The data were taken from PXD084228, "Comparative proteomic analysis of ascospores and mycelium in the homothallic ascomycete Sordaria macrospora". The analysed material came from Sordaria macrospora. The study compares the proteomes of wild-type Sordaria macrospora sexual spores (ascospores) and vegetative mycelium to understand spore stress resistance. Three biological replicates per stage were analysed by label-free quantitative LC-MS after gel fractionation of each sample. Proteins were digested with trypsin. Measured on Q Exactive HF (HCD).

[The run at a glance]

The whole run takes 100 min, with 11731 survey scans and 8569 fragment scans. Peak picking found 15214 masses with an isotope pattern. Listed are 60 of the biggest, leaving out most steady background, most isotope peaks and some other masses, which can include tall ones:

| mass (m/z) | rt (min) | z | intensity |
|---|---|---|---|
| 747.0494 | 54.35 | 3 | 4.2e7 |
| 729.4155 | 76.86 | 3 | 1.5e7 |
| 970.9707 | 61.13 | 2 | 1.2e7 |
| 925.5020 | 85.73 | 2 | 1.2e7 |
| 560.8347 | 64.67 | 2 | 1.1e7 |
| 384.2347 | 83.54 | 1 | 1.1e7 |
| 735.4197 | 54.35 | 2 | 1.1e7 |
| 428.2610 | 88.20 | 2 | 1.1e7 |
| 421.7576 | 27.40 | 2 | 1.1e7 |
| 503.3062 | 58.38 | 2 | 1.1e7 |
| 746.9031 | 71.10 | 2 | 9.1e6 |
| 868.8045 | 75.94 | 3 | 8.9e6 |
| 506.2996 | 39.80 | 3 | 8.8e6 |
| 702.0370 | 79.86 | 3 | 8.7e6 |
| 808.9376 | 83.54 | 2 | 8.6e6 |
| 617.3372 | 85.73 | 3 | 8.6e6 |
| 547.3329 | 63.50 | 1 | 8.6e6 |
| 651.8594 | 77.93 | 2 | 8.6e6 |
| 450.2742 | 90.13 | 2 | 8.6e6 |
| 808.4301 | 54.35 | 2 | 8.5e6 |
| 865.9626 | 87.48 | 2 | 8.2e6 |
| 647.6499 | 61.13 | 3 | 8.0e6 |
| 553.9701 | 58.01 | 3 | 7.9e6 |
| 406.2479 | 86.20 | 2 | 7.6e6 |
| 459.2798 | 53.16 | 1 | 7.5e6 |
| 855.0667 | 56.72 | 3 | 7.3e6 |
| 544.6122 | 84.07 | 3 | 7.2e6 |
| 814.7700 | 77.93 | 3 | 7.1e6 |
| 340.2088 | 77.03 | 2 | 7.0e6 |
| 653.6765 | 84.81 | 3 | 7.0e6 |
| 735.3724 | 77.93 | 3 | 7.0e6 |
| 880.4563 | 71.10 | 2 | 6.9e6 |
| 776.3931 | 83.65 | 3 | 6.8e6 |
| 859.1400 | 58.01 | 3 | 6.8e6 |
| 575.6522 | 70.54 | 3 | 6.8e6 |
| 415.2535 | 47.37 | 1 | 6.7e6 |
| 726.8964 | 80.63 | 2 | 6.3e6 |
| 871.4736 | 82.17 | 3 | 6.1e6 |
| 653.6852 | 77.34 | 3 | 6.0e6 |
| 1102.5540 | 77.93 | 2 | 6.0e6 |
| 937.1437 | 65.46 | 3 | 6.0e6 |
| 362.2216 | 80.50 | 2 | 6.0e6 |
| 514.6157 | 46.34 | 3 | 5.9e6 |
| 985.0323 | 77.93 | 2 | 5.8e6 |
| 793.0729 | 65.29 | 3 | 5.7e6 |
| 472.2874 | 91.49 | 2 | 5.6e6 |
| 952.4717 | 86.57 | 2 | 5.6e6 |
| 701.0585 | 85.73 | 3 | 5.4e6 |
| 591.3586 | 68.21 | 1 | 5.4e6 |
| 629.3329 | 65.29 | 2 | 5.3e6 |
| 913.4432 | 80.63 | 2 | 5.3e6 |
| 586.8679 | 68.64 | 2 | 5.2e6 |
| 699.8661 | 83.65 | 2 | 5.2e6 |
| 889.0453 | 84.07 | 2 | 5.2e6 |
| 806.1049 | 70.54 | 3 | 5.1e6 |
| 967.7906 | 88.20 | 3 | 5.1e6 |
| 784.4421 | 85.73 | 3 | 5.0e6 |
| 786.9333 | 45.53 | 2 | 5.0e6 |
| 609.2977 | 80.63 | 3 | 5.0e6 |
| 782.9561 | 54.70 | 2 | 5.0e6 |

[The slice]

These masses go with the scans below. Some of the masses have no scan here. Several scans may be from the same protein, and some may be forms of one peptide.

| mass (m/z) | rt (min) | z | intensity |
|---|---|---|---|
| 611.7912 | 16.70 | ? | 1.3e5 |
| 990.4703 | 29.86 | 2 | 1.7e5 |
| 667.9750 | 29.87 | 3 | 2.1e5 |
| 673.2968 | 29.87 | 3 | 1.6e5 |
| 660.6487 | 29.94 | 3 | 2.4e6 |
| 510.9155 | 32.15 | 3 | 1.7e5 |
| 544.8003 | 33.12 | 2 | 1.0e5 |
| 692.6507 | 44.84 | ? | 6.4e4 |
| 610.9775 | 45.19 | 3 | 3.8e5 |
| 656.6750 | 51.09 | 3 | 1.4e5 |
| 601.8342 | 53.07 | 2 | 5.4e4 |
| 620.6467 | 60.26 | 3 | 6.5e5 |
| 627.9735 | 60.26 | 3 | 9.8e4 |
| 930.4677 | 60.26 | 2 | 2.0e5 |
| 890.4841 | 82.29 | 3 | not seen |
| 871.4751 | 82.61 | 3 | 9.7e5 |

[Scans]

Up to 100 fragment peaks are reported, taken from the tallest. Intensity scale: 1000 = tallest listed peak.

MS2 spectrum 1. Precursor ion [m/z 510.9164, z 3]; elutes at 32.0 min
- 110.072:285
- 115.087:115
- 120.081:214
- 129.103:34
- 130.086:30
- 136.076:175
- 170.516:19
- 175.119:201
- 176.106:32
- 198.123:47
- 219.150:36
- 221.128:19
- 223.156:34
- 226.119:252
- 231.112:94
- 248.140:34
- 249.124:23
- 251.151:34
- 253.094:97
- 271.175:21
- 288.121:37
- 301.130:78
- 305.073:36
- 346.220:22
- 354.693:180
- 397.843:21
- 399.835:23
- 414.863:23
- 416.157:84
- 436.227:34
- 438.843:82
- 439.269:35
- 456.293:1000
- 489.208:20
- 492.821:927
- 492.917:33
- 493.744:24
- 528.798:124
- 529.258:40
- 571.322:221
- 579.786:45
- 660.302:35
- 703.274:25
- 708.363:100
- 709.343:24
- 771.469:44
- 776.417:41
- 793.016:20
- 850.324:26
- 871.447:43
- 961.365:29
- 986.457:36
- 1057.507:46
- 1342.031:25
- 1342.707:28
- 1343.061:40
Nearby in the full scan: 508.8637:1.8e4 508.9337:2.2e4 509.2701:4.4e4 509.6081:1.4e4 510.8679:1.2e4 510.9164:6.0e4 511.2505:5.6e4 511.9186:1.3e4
Assignments: {"y4": 456.293, "imm H": 110.072, "b2": 226.119, "y5": 571.322, "imm F": 120.081, "y1": 175.119, "y6++": 354.693, "imm Y": 136.076, "int(HD)": 253.094, "int(FT-H2O)": 231.112, "int(DYH)": 416.157, "int(YH)": 301.130, "a2": 198.123, "y9": 1057.507, "y10++": 579.786, "y7": 871.447, "y9++": 529.258, "int(TAD)": 288.121, "y8": 986.457, "y4-NH3": 439.269, "b6": 660.302, "y7++": 436.227, "y8++": 493.744, "int(FT)": 249.124, "y2-NH3": 271.175, "int(FT-CO)": 221.128}
Sequence: PQFTADYHDPALR
Posterior probability: 99%

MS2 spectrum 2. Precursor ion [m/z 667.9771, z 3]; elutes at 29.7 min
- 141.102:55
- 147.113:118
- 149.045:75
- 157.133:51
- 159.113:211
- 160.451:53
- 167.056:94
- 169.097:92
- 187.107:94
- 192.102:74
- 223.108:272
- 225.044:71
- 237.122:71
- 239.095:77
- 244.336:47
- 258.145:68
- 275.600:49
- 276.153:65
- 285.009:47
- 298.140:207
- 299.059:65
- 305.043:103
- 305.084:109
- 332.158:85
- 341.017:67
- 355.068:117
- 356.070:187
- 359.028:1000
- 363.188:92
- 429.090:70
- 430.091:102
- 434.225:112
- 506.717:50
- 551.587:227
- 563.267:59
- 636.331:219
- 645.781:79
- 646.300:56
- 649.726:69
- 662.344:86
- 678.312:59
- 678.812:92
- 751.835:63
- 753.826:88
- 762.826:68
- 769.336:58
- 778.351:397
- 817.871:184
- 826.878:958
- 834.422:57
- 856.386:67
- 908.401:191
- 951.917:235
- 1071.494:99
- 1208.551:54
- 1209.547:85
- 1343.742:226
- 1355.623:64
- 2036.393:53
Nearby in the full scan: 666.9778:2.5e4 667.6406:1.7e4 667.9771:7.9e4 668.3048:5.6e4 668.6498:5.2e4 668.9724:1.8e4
Assignments: no assignments
Sequence: unidentified

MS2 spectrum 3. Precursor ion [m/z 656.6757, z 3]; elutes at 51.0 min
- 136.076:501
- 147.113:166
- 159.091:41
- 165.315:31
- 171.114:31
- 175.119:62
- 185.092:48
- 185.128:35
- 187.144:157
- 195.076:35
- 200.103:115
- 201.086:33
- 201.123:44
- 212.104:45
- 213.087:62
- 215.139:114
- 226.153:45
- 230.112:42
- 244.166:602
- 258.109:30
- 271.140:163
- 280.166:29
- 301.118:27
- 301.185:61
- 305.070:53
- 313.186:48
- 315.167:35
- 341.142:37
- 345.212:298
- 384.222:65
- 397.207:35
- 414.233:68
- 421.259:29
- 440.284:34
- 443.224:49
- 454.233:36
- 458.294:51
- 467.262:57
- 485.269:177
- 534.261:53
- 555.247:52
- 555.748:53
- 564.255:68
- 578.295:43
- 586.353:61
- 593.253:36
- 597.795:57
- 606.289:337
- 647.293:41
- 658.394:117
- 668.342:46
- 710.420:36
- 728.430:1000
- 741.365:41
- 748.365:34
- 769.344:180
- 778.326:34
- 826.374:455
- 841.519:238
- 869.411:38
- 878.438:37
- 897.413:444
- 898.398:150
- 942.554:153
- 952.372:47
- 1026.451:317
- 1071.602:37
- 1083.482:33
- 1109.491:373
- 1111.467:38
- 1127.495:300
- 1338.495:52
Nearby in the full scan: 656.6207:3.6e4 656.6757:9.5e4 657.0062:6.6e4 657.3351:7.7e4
Assignments: {"y7": 728.430, "y2": 244.166, "imm Y": 136.076, "b8": 826.374, "b9": 897.413, "b11-H2O": 1109.491, "b6": 606.289, "b10": 1026.451, "b11": 1127.495, "y3": 345.212, "y8": 841.519, "b7": 769.344, "y1": 147.113, "int(AAQ)": 271.140, "int(TI-CO)": 187.144, "y9": 942.554, "int(AQ)": 200.103, "int(TI)": 215.139, "int(AQLT)": 414.233, "b11++": 564.255, "int(IAAQ)": 384.222, "y5": 586.353, "b11-NH3++": 555.748, "b11-H2O++": 555.247, "y4": 458.294, "b5": 443.224, "int(AQL)": 313.186, "b4-NH3++": 185.092, "y2-H2O": 226.153, "a6": 578.295, "a9": 869.411, "y10": 1071.602, "y7-H2O": 710.420, "int(IA)": 185.128, "b3": 315.167, "y4-H2O": 440.284, "int(AE)": 201.086, "int(ADA)": 258.109, "y8++": 421.259}
Sequence: KADAGYYGAETIAAQLTPK
Posterior probability: 99%

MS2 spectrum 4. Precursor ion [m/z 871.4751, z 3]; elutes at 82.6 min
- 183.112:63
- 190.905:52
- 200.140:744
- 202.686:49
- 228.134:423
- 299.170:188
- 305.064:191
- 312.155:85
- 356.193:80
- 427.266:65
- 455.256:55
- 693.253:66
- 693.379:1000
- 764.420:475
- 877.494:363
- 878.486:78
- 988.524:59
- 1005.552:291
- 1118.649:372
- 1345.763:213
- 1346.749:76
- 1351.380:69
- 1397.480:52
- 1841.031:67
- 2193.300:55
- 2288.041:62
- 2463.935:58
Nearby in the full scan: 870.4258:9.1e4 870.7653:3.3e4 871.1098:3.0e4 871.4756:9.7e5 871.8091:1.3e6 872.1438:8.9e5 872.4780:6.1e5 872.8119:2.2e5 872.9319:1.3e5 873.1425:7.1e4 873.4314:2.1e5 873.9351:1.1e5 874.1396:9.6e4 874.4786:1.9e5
Assignments: {"y7": 693.379, "a2": 200.140, "y8": 764.420, "b2": 228.134, "y11": 1118.649, "y9": 877.494, "y10": 1005.552, "y13": 1345.763, "b3": 299.170, "int(PVD)": 312.155, "b4": 356.193, "y18": 1841.031, "a5": 427.266, "y10-NH3": 988.524, "b5": 455.256}
Sequence: NIAGVETSPVDALNLLQLAPGGHLGR
Posterior probability: 90%

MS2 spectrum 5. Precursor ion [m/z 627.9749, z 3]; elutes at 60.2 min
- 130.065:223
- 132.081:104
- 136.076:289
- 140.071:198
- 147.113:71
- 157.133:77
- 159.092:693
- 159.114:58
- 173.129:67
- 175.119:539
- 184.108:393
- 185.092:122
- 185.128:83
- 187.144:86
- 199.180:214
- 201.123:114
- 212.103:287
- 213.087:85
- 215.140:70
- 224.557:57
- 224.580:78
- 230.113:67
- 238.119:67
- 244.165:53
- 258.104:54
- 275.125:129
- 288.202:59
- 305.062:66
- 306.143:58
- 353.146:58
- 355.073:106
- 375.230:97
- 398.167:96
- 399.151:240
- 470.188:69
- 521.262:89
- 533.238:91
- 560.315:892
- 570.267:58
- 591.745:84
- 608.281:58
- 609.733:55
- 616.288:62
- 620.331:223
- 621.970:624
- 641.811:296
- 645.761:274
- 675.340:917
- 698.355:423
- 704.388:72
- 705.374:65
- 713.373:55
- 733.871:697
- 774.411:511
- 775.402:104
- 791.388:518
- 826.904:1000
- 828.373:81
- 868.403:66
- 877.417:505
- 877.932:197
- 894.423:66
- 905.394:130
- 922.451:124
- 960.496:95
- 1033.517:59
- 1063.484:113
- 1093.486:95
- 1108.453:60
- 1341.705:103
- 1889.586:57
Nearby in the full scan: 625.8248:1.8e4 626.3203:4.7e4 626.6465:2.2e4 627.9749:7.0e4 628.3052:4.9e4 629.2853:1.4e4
Assignments: no assignments
Sequence: unknown

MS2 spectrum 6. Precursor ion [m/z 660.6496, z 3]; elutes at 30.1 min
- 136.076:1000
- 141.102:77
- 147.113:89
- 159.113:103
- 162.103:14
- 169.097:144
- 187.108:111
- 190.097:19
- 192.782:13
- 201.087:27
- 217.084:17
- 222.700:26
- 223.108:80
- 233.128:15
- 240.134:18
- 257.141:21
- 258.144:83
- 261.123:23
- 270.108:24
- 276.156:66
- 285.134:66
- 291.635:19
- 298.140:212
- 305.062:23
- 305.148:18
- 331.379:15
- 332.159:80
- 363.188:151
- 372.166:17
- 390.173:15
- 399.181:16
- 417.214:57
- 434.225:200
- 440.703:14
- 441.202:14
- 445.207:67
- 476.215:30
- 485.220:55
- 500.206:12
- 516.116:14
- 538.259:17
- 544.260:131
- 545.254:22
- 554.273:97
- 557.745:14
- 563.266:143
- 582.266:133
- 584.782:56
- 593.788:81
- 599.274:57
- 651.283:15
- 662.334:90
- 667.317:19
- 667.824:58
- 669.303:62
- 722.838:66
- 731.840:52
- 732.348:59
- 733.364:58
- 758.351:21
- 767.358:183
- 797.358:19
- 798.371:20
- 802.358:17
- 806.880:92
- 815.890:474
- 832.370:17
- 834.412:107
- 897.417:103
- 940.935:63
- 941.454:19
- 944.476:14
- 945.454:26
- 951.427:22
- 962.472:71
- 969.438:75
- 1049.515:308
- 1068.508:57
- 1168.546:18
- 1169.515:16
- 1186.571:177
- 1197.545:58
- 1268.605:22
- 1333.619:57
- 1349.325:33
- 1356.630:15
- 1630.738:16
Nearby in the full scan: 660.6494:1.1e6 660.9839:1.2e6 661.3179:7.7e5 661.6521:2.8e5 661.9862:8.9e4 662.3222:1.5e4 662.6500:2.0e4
Assignments: {"imm Y": 136.076, "y15++": 815.890, "y10": 1049.515, "int(PAE)": 298.140, "y4": 434.225, "y14++": 767.358, "y11": 1186.571, "y3": 363.188, "b2-H2O": 169.097, "y5": 563.266, "int(PAEFH)": 582.266, "y15+++": 544.260, "b2": 187.108, "y8": 834.412, "a2": 159.113, "y16++": 897.417, "y15-H2O++": 806.880, "y6": 662.334, "y1": 147.113, "y2-H2O": 258.144, "y11++": 593.788, "b3-H2O": 332.159, "y9": 962.472, "int(PAEF)": 445.207, "y2": 276.156, "int(FH)": 285.134, "y13-H2O++": 722.838, "y17++": 940.935, "y13++ isotope": 732.348, "y7": 733.364, "y12": 1333.619, "y11-H2O++": 584.782, "y13++": 731.840, "int(AE)": 201.087, "y9-NH3": 945.454, "int(YP)": 261.123, "y5-H2O": 545.254, "y14-H2O++": 758.351, "int(FH-CO)": 257.141, "y12++": 667.317, "y11-H2O": 1168.546, "int(FHS)": 372.166, "b12-NH3++": 651.283, "int(YP-CO)": 233.128, "y9-H2O": 944.476}
Sequence: VSYPAEFHSQTAVEASEK
Posterior probability: 99%

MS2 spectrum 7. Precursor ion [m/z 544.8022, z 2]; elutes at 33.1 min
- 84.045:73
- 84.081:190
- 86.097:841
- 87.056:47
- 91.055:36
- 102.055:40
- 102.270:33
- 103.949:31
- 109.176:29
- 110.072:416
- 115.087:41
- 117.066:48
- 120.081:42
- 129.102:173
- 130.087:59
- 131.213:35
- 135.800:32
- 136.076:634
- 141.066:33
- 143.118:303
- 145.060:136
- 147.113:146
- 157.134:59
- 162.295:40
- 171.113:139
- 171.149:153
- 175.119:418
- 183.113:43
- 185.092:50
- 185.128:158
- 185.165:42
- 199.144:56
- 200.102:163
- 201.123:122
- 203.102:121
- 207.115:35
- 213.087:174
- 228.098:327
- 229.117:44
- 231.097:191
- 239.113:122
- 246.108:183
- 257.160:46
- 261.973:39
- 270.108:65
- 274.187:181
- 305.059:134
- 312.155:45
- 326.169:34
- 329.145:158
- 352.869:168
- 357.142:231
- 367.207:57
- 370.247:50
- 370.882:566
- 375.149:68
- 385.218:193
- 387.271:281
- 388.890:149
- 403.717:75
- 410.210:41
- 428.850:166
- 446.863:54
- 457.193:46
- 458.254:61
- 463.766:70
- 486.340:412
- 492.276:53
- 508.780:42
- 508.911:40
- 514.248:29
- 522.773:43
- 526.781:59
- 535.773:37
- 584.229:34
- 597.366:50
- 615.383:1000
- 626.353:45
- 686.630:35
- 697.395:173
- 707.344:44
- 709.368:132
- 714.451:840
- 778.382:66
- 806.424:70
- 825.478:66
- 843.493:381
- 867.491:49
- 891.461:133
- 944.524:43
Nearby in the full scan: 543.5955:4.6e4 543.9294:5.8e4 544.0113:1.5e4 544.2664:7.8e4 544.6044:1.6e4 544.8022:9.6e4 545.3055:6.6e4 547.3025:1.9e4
Assignments: {"y5": 615.383, "imm L/I": 86.097, "y6": 714.451, "y1": 175.119, "y4": 486.340, "y7": 843.493, "b3-H2O": 228.098, "y3": 387.271, "b4-H2O": 357.142, "int(TE)": 231.097, "b3": 246.108, "y2": 274.187, "int(TE-H2O)": 213.087, "b2": 145.060, "int(EV-CO)": 201.123, "int(TE-CO)": 203.102, "imm E-H2O": 84.045, "y8-H2O++": 463.766, "b4": 375.149, "y7-H2O": 825.478, "y9-H2O++": 492.276, "y3-NH3": 370.247, "y5-H2O": 597.366, "a2": 117.066, "y2-NH3": 257.160, "int(EV)": 229.117, "imm E": 102.055}
Sequence: SGTEVEVLVR
Posterior probability: 99%

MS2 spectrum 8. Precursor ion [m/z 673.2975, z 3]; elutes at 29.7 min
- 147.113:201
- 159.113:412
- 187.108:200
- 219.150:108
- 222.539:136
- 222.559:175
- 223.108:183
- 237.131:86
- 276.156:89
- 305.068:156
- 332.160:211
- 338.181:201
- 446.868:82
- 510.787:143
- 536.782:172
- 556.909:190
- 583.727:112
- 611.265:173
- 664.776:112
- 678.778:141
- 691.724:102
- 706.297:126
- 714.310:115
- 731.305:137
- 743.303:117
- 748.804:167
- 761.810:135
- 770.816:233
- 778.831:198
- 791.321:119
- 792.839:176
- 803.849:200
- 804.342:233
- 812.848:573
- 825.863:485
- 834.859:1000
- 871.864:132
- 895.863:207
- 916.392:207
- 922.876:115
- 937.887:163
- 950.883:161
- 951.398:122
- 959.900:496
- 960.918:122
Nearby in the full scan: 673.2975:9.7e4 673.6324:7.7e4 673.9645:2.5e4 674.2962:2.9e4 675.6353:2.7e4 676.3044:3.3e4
Assignments: {"y15++": 834.859, "y17++": 959.900, "y15-H2O++": 825.863, "a2": 159.113, "b3-H2O": 332.160, "y16++": 916.392, "y1": 147.113, "b2": 187.108, "y15+++": 556.909, "b14++": 792.839, "y16+++": 611.265, "b12++": 678.778, "b16++": 871.864, "y17-NH3++": 951.398, "b10-H2O++": 583.727, "y2": 276.156}
Sequence: VSYPAEFHSQTAVEASEK + a calcium ion in place of two protons (+37.947 Da) (site open)
Posterior probability: 40%

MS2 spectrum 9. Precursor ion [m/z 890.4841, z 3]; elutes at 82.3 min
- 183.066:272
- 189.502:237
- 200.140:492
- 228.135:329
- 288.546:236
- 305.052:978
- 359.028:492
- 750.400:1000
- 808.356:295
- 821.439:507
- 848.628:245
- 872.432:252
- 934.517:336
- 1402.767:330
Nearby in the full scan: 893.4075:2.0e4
Assignments: {"y7": 750.400, "y8": 821.439, "a2": 200.140, "y9": 934.517, "y13": 1402.767, "b2": 228.135}
Sequence: NIAGVETSPVDALNLLQLAPGGH(cam)LGR
Posterior probability: 35%

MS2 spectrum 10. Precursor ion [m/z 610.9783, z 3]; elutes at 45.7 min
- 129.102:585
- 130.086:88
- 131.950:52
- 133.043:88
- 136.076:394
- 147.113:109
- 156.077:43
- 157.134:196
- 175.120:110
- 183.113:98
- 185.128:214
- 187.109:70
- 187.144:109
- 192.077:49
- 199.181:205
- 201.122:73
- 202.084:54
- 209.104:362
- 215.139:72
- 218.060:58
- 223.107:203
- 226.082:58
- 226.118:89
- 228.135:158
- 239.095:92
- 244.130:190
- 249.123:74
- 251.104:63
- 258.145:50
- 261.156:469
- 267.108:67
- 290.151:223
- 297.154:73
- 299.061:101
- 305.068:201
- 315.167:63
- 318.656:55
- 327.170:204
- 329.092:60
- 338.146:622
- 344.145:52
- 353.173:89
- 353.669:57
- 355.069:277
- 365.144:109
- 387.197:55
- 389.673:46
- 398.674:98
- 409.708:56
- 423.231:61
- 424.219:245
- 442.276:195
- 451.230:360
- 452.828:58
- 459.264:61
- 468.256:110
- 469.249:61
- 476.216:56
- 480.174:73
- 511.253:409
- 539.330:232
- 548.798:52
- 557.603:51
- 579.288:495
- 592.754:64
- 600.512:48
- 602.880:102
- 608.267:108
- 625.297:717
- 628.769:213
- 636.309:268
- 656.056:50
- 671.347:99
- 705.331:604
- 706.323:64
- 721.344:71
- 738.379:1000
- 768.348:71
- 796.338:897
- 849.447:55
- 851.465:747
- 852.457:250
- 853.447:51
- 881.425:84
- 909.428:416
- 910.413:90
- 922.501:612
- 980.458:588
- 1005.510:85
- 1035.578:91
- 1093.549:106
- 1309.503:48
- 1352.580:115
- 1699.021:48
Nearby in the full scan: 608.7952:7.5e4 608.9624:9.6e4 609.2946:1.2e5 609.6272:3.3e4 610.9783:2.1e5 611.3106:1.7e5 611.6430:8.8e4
Assignments: {"y6": 738.379, "b7": 796.338, "y7": 851.465, "y5": 625.297, "b3": 338.146, "y8": 922.501, "b9": 980.458, "y1-H2O": 129.102, "b5": 579.288, "y2": 261.156, "b8": 909.428, "y4": 511.253, "imm Y": 136.076, "b2": 209.104, "b4": 451.230, "b6": 636.309, "y3": 424.219, "b5++": 290.151, "int(LA)": 185.128, "int(SY-CO)": 223.107, "int(LA-CO)": 157.134, "y2-NH3": 244.130, "int(LN)": 228.135, "y1": 147.113, "int(NSY)": 365.144, "y5-NH3": 608.267, "b10": 1093.549, "b7++": 398.674, "y9": 1035.578, "b4++": 226.118, "y1-NH3": 130.086, "imm C(cam)": 133.043, "a8": 881.425, "int(LNS-H2O)": 297.154, "y6-NH3": 721.344, "a7": 768.348, "int(HE)": 267.108, "int(LNS)": 315.167, "int(SY)": 251.104, "int(GC(cam))": 218.060, "b6++": 318.656, "int(NS)": 202.084, "b7-H2O++": 389.673}
Sequence: AHEIQGC(cam)LALLNSYNK
Posterior probability: 99%

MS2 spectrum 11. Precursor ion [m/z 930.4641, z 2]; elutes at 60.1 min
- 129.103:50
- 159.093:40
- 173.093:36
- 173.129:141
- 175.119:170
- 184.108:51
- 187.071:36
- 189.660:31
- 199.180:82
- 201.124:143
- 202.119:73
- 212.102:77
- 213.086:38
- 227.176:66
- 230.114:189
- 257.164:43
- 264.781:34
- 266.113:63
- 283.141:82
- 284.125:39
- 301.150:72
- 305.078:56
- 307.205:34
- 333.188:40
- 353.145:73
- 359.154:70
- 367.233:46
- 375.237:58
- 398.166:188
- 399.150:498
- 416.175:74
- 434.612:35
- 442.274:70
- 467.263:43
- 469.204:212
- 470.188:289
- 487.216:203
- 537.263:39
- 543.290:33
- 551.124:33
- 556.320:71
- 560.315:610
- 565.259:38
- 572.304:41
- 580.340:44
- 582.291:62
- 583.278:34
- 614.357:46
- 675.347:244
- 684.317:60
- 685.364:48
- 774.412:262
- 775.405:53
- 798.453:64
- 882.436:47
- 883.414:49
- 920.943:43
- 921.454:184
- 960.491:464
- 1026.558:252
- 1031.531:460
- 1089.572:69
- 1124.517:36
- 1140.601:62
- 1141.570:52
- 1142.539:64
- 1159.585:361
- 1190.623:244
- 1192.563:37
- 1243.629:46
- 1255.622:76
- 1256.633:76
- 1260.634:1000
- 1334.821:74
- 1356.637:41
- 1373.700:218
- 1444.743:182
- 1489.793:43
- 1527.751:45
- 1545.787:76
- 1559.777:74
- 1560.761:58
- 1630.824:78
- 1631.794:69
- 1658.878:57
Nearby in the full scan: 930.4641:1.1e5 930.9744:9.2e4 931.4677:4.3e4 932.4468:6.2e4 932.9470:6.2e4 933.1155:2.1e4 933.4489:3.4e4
Assignments: {"y11": 1260.634, "y5": 560.315, "b4-NH3": 399.150, "y8": 960.491, "y9": 1031.531, "y10": 1159.585, "b5-NH3": 470.188, "y7": 774.412, "y6": 675.347, "y12": 1373.700, "b5-H2O": 469.204, "b5": 487.216, "b2": 230.114, "b4-H2O": 398.166, "parent-H2O++": 921.454, "y13": 1444.743, "y1": 175.119, "int(SL)": 201.124, "int(SL-CO)": 173.129, "b3-H2O": 283.141, "y15": 1630.824, "b2-H2O": 212.102, "b4": 416.175, "y14": 1559.777, "a2": 202.119, "b3": 301.150, "int(TADA)": 359.154, "b6-H2O": 582.291, "b7-NH3": 684.317, "y3": 375.237, "y10-H2O": 1141.570, "b9-NH3": 883.414, "b9-H2O": 882.436, "imm W": 159.093, "b3-NH3": 284.125, "b2-NH3": 213.086, "int(TA)": 173.093, "int(AD)": 187.071, "b6-NH3": 583.278, "y5-NH3": 543.290}
Sequence: QTADAITQAWVDGQSLR
Posterior probability: 99%

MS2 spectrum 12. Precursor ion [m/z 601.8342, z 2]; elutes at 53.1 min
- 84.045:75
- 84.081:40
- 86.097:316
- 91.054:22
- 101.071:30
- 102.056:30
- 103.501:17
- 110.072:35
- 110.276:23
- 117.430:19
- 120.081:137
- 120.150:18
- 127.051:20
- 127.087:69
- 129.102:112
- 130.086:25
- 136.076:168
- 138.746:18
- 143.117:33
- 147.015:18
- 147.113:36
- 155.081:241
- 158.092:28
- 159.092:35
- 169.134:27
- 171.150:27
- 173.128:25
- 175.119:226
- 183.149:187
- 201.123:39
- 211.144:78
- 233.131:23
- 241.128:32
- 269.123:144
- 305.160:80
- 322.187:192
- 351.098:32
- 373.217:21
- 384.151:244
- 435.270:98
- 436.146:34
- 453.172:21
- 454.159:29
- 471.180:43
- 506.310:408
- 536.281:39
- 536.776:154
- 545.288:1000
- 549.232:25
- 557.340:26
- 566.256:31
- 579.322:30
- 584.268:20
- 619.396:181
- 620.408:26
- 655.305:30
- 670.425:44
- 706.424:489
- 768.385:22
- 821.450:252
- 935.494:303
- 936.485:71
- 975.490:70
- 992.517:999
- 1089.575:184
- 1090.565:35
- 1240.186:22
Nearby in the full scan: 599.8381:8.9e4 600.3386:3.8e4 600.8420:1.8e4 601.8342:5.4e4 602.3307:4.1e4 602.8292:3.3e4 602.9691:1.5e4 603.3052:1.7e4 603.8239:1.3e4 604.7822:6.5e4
Assignments: {"y10++": 545.288, "y9": 992.517, "y6": 706.424, "y4": 506.310, "imm L/I": 86.097, "y8": 935.494, "y7": 821.450, "int(PGND)": 384.151, "int(PG)": 155.081, "y1": 175.119, "y2": 322.187, "a2": 183.149, "y10": 1089.575, "y5": 619.396, "y10-NH3++": 536.776, "int(PGN)": 269.123, "imm F": 120.081, "y3": 435.270, "y2-NH3": 305.160, "b2": 211.144, "y9-NH3": 975.490, "int(PG-CO)": 127.087, "int(PGNDS)": 471.180, "int(SI)": 201.123, "y10-H2O++": 536.281, "b6-H2O": 566.256, "y1-NH3": 158.092, "int(SI-CO)": 173.128, "b8": 768.385, "b6": 584.268}
Sequence: LPGNDSIAIFR
Posterior probability: 99%

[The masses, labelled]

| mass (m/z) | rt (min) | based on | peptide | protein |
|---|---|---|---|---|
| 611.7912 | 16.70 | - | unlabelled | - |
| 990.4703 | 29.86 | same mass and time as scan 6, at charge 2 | VSYPAEFHSQTAVEASEK | 2-methylcitrate dehydratase (A0A8S8ZW27) |
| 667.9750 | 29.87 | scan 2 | unlabelled | - |
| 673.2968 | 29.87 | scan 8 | VSYPAEFHSQTAVEASEK with a calcium ion in place of two protons (+37.947 Da) (unlocalised) (only a guess) | 2-methylcitrate dehydratase (A0A8S8ZW27), if the peptide is right |
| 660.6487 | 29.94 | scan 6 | VSYPAEFHSQTAVEASEK | 2-methylcitrate dehydratase (A0A8S8ZW27) |
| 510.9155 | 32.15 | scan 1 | PQFTADYHDPALR | 2-methylcitrate dehydratase (A0A8S8ZW27) |
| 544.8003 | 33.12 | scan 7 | SGTEVEVLVR | Aminomethyltransferase (A0A8S9A1M3) |
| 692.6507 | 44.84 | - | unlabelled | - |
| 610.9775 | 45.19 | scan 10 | AHEIQGC(cam)LALLNSYNK | 2-methylcitrate dehydratase (A0A8S8ZW27) |
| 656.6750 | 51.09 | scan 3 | KADAGYYGAETIAAQLTPK | Aminomethyltransferase (A0A8S9A1M3) |
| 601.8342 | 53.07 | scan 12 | LPGNDSIAIFR | Branched-chain amino acid aminotransferase (A0A8S8ZVB6) |
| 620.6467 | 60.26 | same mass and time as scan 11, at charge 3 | QTADAITQAWVDGQSLR | 2-methylcitrate dehydratase (A0A8S8ZW27) |
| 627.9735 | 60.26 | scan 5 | unlabelled | - |
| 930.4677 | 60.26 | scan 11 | QTADAITQAWVDGQSLR | 2-methylcitrate dehydratase (A0A8S8ZW27) |
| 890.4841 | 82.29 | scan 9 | NIAGVETSPVDALNLLQLAPGGH(cam)LGR (only a guess) | Large ribosomal subunit protein uL4 C-terminal domain-containing protein (A0A8S9A057), if the peptide is right |
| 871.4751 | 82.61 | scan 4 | NIAGVETSPVDALNLLQLAPGGHLGR | Large ribosomal subunit protein uL4 C-terminal domain-containing protein (A0A8S9A057) |

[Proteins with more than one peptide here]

- Scans 1, 6, 10 and 11: 4 peptides of 2-methylcitrate dehydratase (SMACR_01359, A0A8S8ZW27). These scans cover residues 224-239, 266-282, 358-375 and 465-477 of its 566 residues. Scan 8 may belong here too.
- Scans 3 and 7: 2 peptides of Aminomethyltransferase (SMACR_04291, A0A8S9A1M3). These scans cover residues 352-370 and 435-444 of its 466 residues.